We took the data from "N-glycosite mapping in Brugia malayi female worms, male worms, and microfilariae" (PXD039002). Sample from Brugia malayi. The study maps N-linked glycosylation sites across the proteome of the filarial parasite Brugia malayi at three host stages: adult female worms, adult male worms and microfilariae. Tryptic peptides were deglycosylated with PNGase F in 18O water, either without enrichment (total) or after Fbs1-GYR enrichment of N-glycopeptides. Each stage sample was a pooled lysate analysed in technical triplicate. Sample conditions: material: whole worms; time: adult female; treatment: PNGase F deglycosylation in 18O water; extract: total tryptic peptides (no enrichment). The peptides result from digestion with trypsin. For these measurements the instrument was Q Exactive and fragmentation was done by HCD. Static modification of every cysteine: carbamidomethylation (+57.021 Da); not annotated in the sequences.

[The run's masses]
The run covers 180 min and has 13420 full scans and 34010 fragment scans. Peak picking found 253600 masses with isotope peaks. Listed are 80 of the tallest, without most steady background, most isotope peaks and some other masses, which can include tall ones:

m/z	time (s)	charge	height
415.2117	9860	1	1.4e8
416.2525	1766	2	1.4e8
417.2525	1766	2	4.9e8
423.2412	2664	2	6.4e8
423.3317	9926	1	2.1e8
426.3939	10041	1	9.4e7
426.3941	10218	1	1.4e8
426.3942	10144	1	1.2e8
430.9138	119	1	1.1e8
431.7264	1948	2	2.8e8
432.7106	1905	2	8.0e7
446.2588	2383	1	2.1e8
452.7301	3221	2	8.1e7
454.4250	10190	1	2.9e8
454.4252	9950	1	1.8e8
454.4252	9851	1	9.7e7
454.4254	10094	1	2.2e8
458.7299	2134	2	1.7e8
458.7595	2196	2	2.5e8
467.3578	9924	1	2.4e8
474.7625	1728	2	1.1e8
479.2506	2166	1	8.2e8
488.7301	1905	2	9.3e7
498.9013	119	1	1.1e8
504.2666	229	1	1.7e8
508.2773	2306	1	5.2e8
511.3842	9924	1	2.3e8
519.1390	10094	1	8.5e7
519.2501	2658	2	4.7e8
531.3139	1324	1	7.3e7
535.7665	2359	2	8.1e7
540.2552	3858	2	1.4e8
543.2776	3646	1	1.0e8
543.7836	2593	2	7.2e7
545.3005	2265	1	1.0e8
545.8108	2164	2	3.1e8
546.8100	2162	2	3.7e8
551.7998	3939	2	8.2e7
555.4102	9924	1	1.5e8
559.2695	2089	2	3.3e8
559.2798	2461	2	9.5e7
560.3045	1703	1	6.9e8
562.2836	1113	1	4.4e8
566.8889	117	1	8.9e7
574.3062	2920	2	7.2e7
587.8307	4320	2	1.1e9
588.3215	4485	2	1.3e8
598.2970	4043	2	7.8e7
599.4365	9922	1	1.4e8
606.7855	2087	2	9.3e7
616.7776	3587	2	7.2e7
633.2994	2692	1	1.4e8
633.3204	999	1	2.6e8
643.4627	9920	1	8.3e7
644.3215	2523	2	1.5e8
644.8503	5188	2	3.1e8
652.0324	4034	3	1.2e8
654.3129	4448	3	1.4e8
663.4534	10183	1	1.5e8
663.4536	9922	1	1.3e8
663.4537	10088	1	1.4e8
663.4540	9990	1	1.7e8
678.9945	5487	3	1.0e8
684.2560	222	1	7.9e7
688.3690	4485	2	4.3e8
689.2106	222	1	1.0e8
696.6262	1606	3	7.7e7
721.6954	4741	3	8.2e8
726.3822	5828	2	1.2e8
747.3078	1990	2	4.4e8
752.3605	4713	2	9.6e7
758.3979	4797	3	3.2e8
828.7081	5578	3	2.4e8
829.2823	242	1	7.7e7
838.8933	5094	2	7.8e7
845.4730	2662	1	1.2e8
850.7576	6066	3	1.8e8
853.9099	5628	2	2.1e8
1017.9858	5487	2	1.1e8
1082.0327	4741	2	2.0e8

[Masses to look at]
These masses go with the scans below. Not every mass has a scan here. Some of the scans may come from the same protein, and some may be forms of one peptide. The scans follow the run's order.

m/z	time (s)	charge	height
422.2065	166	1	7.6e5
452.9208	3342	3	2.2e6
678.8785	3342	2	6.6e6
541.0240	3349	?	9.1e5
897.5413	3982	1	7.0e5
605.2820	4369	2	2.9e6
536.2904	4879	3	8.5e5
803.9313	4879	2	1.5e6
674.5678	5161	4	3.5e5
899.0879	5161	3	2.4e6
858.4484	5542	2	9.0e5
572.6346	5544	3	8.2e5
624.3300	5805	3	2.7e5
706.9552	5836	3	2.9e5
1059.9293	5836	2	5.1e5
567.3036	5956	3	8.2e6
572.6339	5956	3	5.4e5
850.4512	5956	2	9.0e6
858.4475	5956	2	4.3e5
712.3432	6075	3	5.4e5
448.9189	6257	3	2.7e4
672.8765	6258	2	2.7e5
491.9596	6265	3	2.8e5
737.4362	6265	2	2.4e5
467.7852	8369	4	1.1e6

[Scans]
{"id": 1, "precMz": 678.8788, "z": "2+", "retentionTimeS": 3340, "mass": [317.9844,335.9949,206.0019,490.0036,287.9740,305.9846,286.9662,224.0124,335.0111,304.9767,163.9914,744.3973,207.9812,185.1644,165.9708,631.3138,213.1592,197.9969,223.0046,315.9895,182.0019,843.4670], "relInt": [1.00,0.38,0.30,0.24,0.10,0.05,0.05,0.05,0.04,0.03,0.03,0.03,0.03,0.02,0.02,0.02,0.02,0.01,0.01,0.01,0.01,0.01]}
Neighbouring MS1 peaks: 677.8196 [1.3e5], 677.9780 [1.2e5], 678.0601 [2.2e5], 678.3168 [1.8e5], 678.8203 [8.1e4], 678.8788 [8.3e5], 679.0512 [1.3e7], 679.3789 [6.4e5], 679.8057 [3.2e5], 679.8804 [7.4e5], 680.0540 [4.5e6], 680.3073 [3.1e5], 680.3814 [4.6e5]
Best hit: VLEATVISTGPGGR (confidence 90%)
From: 10 kDa heat shock protein, mitochondrial (Bm13879, A0A1I9GCQ5)
Identified fragments:
185.1644,a2
213.1592,b2
631.3138,y7
744.3973,y8
843.4670,y9

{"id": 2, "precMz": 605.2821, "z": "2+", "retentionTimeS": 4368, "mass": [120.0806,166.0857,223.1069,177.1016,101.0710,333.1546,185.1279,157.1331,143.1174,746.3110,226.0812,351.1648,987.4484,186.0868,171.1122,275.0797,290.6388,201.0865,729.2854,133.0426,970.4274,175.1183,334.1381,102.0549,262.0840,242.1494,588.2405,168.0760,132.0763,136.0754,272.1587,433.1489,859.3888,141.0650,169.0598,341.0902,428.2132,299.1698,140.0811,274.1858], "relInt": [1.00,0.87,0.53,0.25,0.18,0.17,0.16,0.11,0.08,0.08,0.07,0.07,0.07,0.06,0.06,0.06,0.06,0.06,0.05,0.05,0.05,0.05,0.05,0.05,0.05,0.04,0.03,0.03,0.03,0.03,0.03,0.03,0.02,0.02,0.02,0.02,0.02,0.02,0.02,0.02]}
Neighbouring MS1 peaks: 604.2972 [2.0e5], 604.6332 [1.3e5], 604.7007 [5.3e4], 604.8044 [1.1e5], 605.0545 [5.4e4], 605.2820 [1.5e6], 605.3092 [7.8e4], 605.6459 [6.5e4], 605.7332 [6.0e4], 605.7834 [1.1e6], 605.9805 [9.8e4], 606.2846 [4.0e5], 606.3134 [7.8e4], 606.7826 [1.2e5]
Best hit: LAENCTGLQGF (confidence 99%)
From: Tubulin alpha chain (Bm2748, A0A4E9EU60)
Identified fragments:
101.0710,imm(Q)
102.0549,imm(E)
120.0806,imm(F)
133.0426,imm(C(cam))
143.1174,GL-CO internal
157.1331,a2
166.0857,y1
171.1122,GL internal
185.1279,b2
186.0868,QG internal
201.0865,AE internal
223.1069,y2
242.1494,LQ internal
262.0840,CT internal
272.1587,TGL internal
275.0797,NC internal
299.1698,GLQ internal
333.1546,y3-H2O
334.1381,y3-NH3
351.1648,y3
428.2132,b4
433.1489,NCTG internal
588.2405,b5
729.2854,b7-NH3
746.3110,b7
859.3888,b8
970.4274,b9-NH3
987.4484,b9

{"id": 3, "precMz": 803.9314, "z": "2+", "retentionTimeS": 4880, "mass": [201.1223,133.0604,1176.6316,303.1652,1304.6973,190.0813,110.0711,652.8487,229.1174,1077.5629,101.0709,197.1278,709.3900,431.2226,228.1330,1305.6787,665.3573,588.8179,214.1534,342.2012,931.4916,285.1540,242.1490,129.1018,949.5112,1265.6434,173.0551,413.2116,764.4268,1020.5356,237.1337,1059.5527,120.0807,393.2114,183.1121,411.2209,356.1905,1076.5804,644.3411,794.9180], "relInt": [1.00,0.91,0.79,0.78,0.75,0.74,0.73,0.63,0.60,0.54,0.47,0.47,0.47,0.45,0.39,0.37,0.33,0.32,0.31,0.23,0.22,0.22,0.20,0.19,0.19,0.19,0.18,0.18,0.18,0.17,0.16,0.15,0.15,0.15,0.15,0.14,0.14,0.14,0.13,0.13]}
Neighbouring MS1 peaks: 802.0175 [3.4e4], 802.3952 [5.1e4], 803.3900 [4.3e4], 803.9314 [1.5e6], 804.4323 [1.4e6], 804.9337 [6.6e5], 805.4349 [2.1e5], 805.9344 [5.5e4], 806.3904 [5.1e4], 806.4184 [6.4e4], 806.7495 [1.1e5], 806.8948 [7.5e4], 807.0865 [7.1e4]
Best hit: EVISVHVGQAGVQIGN (confidence 99%)
From: Tubulin alpha chain (Bm2748, A0A4E9EU60)
Identified fragments:
101.0709,imm(Q)
110.0711,imm(H)
133.0604,y1
173.0551,y2-NH3
190.0813,y2
201.1223,a2
214.1534,QI-CO internal
228.1330,VQ internal
229.1174,b2
237.1337,VH internal
242.1490,QI internal
285.1540,y3-H2O
303.1652,y3
342.2012,b3
356.1905,VGQA internal
411.2209,b4-H2O
413.2116,y4-H2O
431.2226,y4
588.8179,b12++
644.3411,b13-NH3++
652.8487,b13++
665.3573,b6
709.3900,b14++
764.4268,b7
794.9180,p-H2O++
931.4916,b9-H2O
949.5112,b9
1020.5356,b10
1059.5527,b11-H2O
1077.5629,b11
1176.6316,b12
1265.6434,y13
1304.6973,b13

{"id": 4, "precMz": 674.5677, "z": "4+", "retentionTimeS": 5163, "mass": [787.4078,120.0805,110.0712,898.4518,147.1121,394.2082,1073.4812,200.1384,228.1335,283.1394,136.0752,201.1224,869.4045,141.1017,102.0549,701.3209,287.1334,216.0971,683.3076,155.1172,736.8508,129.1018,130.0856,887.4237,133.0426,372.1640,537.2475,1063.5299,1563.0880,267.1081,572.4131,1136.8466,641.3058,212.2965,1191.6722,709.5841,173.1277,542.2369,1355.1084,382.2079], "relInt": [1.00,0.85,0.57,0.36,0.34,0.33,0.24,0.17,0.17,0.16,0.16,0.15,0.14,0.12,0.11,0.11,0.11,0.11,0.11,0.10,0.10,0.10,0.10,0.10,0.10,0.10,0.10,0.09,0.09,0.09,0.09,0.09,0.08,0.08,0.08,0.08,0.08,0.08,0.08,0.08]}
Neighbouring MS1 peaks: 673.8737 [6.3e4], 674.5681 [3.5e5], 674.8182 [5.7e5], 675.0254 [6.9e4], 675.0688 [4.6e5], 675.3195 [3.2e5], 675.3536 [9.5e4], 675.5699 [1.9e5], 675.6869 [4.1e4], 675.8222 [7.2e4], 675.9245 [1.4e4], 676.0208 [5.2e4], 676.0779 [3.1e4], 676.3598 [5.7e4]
Best hit: AYHESLSVADITNACFEPANQMVK (confidence 90%)
From: Tubulin alpha chain (Bm2748, A0A4E9EU60)
Identified fragments:
102.0549,imm(E)
110.0712,imm(H)
120.0805,imm(F)
129.1018,y1-H2O
130.0856,y1-NH3
133.0426,imm(C(cam))
136.0752,imm(Y)
147.1121,y1
173.1277,SL-CO internal
201.1224,SL internal
216.0971,TN internal
267.1081,HE internal
283.1394,PAN internal
287.1334,TNA internal
372.1640,b3
394.2082,y7++
537.2475,b10++
542.2369,PANQM internal
641.3058,PANQMV internal
683.3076,b6-H2O
701.3209,b6
736.8508,b14++
787.4078,y7
869.4045,y15++
887.4237,b8
898.4518,y8-H2O
1063.5299,y9
1073.4812,b10

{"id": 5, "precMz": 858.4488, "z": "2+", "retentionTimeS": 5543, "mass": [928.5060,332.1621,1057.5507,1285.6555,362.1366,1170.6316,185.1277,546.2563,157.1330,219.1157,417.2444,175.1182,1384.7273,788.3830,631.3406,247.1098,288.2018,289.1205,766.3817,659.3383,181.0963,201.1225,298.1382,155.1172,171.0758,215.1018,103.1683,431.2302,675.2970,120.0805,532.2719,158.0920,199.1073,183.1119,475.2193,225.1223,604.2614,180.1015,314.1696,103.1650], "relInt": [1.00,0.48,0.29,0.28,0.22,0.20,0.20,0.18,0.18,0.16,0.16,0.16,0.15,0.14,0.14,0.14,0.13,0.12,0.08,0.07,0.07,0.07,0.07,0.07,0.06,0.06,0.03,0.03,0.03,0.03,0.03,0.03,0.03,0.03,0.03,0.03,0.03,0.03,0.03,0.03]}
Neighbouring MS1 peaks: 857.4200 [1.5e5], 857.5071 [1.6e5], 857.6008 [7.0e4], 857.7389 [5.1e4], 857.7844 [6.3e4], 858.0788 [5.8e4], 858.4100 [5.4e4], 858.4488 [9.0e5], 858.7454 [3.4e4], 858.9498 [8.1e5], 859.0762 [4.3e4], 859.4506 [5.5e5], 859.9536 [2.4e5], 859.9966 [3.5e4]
Best hit: AIM[Oxidation]VDLEPTVVDEIR (confidence 99%)
From: Tubulin alpha chain (Bm2748, A0A4E9EU60)
Identified fragments:
157.1330,a2
158.0920,y1-NH3
175.1182,y1
181.0963,PT-H2O internal
183.1119,TV-H2O internal
185.1277,b2
199.1073,PT internal
201.1225,TV internal
215.1018,VD internal
219.1157,M[Oxidation]V-CO internal
247.1098,M[Oxidation]V internal
288.2018,y2
314.1696,VVD internal
332.1621,b3
362.1366,M[Oxidation]VD internal
417.2444,y3
431.2302,b4
475.2193,IM[Oxidation]VD internal
532.2719,y4
546.2563,b5
631.3406,y5
659.3383,b6
766.3817,y13++
788.3830,b7
928.5060,y8
1057.5507,y9
1170.6316,y10
1285.6555,y11
1384.7273,y12

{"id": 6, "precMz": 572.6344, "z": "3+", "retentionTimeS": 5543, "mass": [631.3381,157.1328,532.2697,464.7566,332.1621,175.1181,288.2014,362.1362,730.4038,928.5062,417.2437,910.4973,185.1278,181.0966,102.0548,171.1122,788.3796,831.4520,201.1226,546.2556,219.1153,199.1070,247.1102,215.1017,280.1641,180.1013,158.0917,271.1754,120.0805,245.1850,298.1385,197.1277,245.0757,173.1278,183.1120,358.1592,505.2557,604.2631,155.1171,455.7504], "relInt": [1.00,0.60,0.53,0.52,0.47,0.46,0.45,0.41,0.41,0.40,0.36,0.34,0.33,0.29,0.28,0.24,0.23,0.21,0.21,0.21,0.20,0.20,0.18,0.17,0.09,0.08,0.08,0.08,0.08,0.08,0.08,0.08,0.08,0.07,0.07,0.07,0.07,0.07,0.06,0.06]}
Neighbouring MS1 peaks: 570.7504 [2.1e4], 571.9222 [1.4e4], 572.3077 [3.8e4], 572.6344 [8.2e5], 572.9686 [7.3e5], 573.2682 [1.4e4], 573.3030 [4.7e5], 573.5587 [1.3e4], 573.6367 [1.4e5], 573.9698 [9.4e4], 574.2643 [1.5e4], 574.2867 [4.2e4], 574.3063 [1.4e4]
The same neutral mass as scan 5, at another charge and at about the same time. The peaks in common include that scan's b5, b7, y1, y2, y3, y4, y5 and y8.
Best hit: AIM[Oxidation]VDLEPTVVDEIR (confidence 99%)
From: Tubulin alpha chain (Bm2748, A0A4E9EU60)
Identified fragments:
102.0548,imm(E)
157.1328,a2
158.0917,y1-NH3
171.1122,PT-CO internal
173.1278,TV-CO internal
175.1181,y1
181.0966,PT-H2O internal
183.1120,TV-H2O internal
185.1278,b2
199.1070,PT internal
201.1226,TV internal
215.1017,VD internal
219.1153,M[Oxidation]V-CO internal
245.0757,DE internal
247.1102,M[Oxidation]V internal
271.1754,y2-NH3
288.2014,y2
332.1621,b3
358.1592,DLE internal
362.1362,M[Oxidation]VD internal
417.2437,y3
455.7504,y8-H2O++
464.7566,y8++
532.2697,y4
546.2556,b5
631.3381,y5
730.4038,y6
788.3796,b7
831.4520,y7
910.4973,y8-H2O
928.5062,y8

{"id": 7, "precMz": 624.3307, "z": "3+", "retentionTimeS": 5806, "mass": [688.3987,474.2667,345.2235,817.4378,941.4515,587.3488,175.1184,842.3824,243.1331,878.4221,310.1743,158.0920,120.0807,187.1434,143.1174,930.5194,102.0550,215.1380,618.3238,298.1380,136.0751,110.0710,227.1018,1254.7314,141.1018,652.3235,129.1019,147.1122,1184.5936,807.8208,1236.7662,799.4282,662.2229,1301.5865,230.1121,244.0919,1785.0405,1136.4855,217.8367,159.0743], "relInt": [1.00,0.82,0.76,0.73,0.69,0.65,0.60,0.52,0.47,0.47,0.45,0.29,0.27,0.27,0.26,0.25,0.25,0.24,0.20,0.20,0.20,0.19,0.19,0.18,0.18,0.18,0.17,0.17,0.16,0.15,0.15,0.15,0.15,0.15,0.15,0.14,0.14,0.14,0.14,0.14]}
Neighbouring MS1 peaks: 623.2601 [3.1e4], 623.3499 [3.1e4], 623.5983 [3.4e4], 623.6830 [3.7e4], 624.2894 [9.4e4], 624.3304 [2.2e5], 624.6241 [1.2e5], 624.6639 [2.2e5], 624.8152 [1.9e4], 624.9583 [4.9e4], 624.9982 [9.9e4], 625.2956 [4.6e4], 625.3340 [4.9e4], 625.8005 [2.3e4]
Best hit: unidentified

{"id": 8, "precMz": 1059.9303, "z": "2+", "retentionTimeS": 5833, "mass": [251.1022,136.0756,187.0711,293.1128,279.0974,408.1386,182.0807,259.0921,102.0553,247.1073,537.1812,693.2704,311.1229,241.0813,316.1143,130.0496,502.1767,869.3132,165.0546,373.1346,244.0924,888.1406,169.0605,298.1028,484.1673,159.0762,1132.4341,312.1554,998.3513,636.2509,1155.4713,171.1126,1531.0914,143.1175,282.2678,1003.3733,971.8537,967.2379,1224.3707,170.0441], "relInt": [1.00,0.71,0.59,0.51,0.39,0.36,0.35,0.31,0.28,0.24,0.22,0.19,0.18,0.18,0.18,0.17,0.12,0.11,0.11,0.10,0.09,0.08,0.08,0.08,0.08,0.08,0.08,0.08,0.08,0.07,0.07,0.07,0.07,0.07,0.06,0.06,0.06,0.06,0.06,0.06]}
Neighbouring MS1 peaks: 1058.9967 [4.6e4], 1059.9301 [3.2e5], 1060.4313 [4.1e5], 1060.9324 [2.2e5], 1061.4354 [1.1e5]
Best hit: DYEEVGIDSLEGEGEGEEY (confidence 99%)
From: Tubulin alpha chain (Bm2748, A0A4E9EU60)
Identified fragments:
102.0553,imm(E)
136.0756,imm(Y)
143.1175,GI-CO internal
159.0762,EG-CO internal
169.0605,EG-H2O internal
171.1126,GI internal
182.0807,y1
187.0711,EG internal
241.0813,EE-H2O internal
244.0924,GEG internal
251.1022,a2
259.0921,EE internal
279.0974,b2
293.1128,y2-H2O
298.1028,EGE-H2O internal
311.1229,y2
316.1143,EGE internal
373.1346,EGEG internal
408.1386,b3
537.1812,b4
636.2509,b5
693.2704,b6
869.3132,y8
998.3513,y9

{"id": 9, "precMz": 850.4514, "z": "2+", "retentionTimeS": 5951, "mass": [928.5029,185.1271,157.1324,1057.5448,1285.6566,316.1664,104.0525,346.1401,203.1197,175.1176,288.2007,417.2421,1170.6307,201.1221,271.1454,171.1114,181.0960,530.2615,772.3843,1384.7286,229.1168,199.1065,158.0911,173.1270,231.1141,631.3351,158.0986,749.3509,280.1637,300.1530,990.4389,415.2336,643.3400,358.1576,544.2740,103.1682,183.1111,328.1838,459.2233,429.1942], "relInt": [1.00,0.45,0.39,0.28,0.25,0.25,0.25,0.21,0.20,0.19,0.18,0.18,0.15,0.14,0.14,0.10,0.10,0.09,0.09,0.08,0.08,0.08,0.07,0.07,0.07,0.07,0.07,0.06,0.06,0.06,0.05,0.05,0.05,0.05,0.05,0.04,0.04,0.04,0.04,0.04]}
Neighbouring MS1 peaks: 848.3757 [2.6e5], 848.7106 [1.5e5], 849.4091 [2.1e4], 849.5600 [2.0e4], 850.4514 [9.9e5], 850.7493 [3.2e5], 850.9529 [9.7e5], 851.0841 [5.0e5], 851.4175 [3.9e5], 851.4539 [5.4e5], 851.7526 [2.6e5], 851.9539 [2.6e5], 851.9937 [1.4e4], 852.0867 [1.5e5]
Against scan 6, the neutral mass is about 15.99 Da lighter. Shared peaks include scan 6's b2, y1, y2, y3, y5 and y8. Moved by the same mass: scan 6's b3 to 316.1664, b5 to 530.2615, b7 to 772.3843.
Best hit: AIMVDLEPTVVDEIR (confidence 99%)
From: Tubulin alpha chain (Bm2748, A0A4E9EU60)
Identified fragments:
104.0525,imm(M)
157.1324,a2
158.0911,y1-NH3
171.1114,PT-CO internal
173.1270,TV-CO internal
175.1176,y1
181.0960,PT-H2O internal
183.1111,TV-H2O internal
185.1271,b2
199.1065,PT internal
201.1221,TV internal
203.1197,MV-CO internal
229.1168,DL internal
231.1141,MV internal
288.2007,y2
316.1664,b3
328.1838,VDL internal
346.1401,MVD internal
358.1576,DLE internal
415.2336,b4
417.2421,y3
459.2233,IMVD internal
530.2615,b5
631.3351,y5
643.3400,b6
772.3843,b7
928.5029,y8
1057.5448,y9
1170.6307,y10
1285.6566,y11
1384.7286,y12

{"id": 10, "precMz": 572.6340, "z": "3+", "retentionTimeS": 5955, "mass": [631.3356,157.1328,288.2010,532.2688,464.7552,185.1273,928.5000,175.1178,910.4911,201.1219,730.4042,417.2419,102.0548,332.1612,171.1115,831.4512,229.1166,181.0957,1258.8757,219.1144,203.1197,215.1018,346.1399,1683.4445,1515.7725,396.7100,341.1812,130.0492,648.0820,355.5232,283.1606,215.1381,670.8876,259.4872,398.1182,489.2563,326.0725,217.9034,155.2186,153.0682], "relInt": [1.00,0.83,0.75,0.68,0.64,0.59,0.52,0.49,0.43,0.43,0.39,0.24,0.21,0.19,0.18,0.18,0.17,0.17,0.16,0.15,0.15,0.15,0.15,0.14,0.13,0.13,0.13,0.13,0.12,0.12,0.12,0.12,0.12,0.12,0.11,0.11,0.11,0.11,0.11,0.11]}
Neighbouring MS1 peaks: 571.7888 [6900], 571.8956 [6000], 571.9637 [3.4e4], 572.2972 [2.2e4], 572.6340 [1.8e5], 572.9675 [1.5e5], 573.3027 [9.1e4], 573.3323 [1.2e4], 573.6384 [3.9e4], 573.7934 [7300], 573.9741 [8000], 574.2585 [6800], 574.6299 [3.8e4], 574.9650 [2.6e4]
Same precursor as scan 6, but 7 min later. Recurring here: scan 6's y2, y3, y4, y5, y6, y7, y8 and y8++.
Best hit: AIM[Oxidation]VDLEPTVVDEIR (confidence 99%)
From: Tubulin alpha chain (Bm2748, A0A4E9EU60)
Identified fragments:
102.0548,imm(E)
157.1328,a2
175.1178,y1
185.1273,b2
201.1219,TV internal
215.1018,VD internal
229.1166,DL internal
288.2010,y2
332.1612,b3
417.2419,y3
464.7552,y8++
532.2688,y4
631.3356,y5
730.4042,y6
831.4512,y7
910.4911,y8-H2O
928.5000,y8

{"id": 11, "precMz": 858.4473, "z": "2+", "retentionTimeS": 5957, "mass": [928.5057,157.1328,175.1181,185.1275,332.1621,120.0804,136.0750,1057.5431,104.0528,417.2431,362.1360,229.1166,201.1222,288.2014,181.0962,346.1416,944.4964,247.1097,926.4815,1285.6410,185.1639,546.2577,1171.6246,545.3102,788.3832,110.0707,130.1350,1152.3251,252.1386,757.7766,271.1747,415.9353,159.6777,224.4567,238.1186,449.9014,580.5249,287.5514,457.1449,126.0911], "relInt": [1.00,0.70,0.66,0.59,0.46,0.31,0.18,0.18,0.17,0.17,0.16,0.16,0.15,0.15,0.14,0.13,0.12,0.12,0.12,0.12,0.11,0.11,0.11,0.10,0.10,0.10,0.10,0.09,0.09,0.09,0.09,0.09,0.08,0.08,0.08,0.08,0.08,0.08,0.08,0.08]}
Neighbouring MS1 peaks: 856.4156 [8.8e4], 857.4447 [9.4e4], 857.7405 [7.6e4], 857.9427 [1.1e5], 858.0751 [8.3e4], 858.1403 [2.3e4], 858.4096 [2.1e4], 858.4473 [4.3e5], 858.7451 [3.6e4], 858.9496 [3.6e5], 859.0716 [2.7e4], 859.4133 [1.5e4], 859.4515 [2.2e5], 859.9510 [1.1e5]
The same neutral mass as scan 10, in a different charge state and at about the same time. Shared peaks include scan 10's b2, b3, y1, y2, y3 and y8.
Best hit: AIM[Oxidation]VDLEPTVVDEIR (confidence 99%)
From: Tubulin alpha chain (Bm2748, A0A4E9EU60)
Identified fragments:
104.0528,imm(M)
157.1328,a2
175.1181,y1
185.1275,b2
201.1222,TV internal
229.1166,DL internal
247.1097,M[Oxidation]V internal
271.1747,y2-NH3
288.2014,y2
332.1621,b3
362.1360,M[Oxidation]VD internal
417.2431,y3
546.2577,b5
788.3832,b7
928.5057,y8
1057.5431,y9

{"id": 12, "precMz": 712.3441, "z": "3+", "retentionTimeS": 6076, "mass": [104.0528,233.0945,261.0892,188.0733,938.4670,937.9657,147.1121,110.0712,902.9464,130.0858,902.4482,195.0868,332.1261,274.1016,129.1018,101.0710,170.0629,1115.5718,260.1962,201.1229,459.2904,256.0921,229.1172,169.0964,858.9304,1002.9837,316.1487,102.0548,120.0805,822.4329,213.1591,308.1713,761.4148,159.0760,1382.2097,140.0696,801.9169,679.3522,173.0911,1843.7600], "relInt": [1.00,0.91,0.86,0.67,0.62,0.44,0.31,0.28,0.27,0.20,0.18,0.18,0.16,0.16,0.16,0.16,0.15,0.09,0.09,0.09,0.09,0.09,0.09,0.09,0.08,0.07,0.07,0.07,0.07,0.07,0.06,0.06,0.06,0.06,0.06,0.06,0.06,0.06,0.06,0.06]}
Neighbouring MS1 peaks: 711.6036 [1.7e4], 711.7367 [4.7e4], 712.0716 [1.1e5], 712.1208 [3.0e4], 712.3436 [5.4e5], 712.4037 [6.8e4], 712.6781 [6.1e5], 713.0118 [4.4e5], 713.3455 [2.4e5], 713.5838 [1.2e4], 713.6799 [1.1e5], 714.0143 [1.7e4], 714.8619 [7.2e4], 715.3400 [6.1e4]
Best hit: MEASDLMEIGHVTFDQALK (confidence 99%)
From: Bm2468 (Bm17155, A0A0H5S1S2)
Identified fragments:
101.0710,imm(Q)
102.0548,imm(E)
104.0528,imm(M)
110.0712,imm(H)
120.0805,imm(F)
129.1018,y1-H2O
130.0858,y1-NH3
147.1121,y1
159.0760,AS internal
195.0868,GH internal
201.1229,VT internal
229.1172,DL internal
233.0945,a2
256.0921,ASD-H2O internal
260.1962,y2
261.0892,b2
274.1016,ASD internal
308.1713,IGH internal
316.1487,SDL internal
332.1261,b3
459.2904,y4
679.3522,y12++
822.4329,y7
858.9304,y15++
902.4482,y16++
902.9464,y16++ M+1
937.9657,y17++
938.4670,y17++ M+1
1115.5718,y10

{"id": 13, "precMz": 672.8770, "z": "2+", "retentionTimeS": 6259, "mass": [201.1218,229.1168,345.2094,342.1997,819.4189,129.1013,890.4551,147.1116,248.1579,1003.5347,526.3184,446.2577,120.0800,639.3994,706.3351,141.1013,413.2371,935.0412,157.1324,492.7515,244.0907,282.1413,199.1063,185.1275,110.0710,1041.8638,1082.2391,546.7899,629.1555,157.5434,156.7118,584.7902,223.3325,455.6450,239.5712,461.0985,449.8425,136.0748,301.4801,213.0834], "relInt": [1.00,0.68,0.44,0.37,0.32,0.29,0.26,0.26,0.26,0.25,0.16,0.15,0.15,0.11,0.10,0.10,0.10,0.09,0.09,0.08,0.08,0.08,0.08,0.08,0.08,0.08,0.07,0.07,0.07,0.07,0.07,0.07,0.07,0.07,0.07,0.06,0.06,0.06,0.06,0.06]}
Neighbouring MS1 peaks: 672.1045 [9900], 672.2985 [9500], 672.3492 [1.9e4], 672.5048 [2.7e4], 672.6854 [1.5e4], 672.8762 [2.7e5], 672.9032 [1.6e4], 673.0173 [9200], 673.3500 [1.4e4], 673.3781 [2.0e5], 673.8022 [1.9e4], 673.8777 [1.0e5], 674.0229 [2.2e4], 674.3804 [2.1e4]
Best hit: DIILALMETPTK (confidence 99%)
From: Bm10655 (Bm10655, A0A0H5S9P4)
Identified fragments:
129.1013,y1-H2O
147.1116,y1
157.1324,LA-CO internal
185.1275,LA internal
199.1063,TP internal
201.1218,a2
229.1168,b2
248.1579,y2
342.1997,b3
345.2094,y3
446.2577,y4
526.3184,b5
639.3994,b6
706.3351,y6
819.4189,y7
890.4551,y8
1003.5347,y9

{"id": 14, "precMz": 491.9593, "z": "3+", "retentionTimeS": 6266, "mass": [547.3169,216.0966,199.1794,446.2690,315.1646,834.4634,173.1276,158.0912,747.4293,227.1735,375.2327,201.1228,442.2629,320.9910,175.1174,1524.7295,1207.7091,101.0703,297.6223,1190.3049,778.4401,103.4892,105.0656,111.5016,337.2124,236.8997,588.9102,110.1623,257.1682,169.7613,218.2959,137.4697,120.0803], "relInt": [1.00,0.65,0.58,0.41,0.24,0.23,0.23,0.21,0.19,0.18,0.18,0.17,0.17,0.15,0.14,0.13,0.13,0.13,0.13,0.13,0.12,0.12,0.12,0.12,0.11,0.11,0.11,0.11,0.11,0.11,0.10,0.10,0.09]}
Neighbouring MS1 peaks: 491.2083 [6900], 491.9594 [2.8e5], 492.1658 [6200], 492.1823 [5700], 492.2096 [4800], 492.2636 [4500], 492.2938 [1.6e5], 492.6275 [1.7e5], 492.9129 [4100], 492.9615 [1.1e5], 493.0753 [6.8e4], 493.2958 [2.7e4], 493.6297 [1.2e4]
Best hit: LISQVVSSITASLR (confidence 99%)
From: Tubulin alpha chain (Bm2748, A0A4E9EU60)
Identified fragments:
101.0703,imm(Q)
158.0912,y1-NH3
173.1276,IS-CO internal
175.1174,y1
199.1794,a2
201.1228,IS internal
216.0966,SQ internal
227.1735,b2
315.1646,SQV internal
375.2327,y3
442.2629,b4
446.2690,y4
547.3169,y5
747.4293,y7
834.4634,y8

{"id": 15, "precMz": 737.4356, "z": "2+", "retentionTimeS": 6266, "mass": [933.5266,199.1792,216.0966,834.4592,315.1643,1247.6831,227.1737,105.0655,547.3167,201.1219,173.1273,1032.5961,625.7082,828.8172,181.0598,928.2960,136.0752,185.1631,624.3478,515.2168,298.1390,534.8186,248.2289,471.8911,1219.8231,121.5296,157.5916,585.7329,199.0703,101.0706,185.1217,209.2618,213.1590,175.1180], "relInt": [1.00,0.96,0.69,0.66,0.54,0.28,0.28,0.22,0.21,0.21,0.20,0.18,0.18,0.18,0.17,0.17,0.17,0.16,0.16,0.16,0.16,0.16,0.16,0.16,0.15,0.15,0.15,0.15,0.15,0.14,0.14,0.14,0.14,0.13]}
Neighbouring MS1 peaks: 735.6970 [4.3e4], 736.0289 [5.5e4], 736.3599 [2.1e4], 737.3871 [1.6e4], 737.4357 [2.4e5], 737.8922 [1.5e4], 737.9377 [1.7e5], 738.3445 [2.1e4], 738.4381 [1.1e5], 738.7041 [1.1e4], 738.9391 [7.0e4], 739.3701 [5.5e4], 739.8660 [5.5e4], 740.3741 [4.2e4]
Same neutral mass as scan 14, at another charge and at about the same time. Recurring here: that scan's b2, y1, y5 and y8.
Best hit: LISQVVSSITASLR (confidence 90%)
From: Tubulin alpha chain (Bm2748, A0A4E9EU60)
Identified fragments:
101.0706,imm(Q)
173.1273,IS-CO internal
175.1180,y1
199.1792,a2
201.1219,IS internal
216.0966,SQ internal
227.1737,b2
315.1643,SQV internal
547.3167,y5
624.3478,y12++
834.4592,y8
933.5266,y9
1032.5961,y10
1247.6831,y12

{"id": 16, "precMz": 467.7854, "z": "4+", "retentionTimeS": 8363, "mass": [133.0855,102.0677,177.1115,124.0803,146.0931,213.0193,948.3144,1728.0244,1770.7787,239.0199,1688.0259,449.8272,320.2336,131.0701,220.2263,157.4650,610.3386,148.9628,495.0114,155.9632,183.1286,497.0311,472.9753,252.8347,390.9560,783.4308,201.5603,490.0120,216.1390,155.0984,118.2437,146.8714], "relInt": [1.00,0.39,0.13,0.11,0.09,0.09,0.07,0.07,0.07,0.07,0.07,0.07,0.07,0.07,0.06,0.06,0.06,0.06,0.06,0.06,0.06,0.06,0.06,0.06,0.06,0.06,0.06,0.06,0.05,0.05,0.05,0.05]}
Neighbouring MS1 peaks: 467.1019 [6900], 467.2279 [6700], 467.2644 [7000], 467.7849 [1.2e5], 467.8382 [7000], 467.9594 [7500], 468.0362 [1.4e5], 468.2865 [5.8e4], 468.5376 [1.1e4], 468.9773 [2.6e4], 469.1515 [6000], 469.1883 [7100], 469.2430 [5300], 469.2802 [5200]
Best hit: unknown

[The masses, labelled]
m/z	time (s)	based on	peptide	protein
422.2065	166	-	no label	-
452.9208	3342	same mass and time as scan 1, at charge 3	VLEATVISTGPGGR	10 kDa heat shock protein, mitochondrial (A0A1I9GCQ5)
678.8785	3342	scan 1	VLEATVISTGPGGR	10 kDa heat shock protein, mitochondrial (A0A1I9GCQ5)
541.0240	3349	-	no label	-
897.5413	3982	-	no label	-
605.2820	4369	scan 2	LAENCTGLQGF	Tubulin alpha chain (A0A4E9EU60)
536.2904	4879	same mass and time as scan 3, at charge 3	EVISVHVGQAGVQIGN	Tubulin alpha chain (A0A4E9EU60)
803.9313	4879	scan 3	EVISVHVGQAGVQIGN	Tubulin alpha chain (A0A4E9EU60)
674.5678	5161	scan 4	AYHESLSVADITNACFEPANQMVK	Tubulin alpha chain (A0A4E9EU60)
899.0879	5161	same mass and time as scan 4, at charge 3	AYHESLSVADITNACFEPANQMVK	Tubulin alpha chain (A0A4E9EU60)
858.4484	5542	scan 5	AIM[Oxidation]VDLEPTVVDEIR	Tubulin alpha chain (A0A4E9EU60)
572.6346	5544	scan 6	AIM[Oxidation]VDLEPTVVDEIR	Tubulin alpha chain (A0A4E9EU60)
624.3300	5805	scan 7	no label	-
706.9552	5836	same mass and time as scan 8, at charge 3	DYEEVGIDSLEGEGEGEEY	Tubulin alpha chain (A0A4E9EU60)
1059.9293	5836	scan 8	DYEEVGIDSLEGEGEGEEY	Tubulin alpha chain (A0A4E9EU60)
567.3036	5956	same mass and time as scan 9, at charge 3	AIMVDLEPTVVDEIR	Tubulin alpha chain (A0A4E9EU60)
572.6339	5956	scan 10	AIM[Oxidation]VDLEPTVVDEIR	Tubulin alpha chain (A0A4E9EU60)
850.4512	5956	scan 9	AIMVDLEPTVVDEIR	Tubulin alpha chain (A0A4E9EU60)
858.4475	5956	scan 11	AIM[Oxidation]VDLEPTVVDEIR	Tubulin alpha chain (A0A4E9EU60)
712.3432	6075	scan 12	MEASDLMEIGHVTFDQALK	Bm2468 (A0A0H5S1S2)
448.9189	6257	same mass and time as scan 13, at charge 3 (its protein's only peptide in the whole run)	DIILALMETPTK	Bm10655 (A0A0H5S9P4) (rests on one peptide)
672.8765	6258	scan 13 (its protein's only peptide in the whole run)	DIILALMETPTK	Bm10655 (A0A0H5S9P4) (rests on one peptide)
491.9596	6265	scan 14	LISQVVSSITASLR	Tubulin alpha chain (A0A4E9EU60)
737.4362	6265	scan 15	LISQVVSSITASLR	Tubulin alpha chain (A0A4E9EU60)
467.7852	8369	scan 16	no label	-

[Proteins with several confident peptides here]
- Scans 2, 3, 4, 5, 6, 8, 9, 10, 11, 14 and 15: 6 peptides of Tubulin alpha chain (Bm2748, A0A4E9EU60). These scans cover residues 3-18, 64-78, 124-134, 229-242, 280-303 and 430-448 of its 448 residues.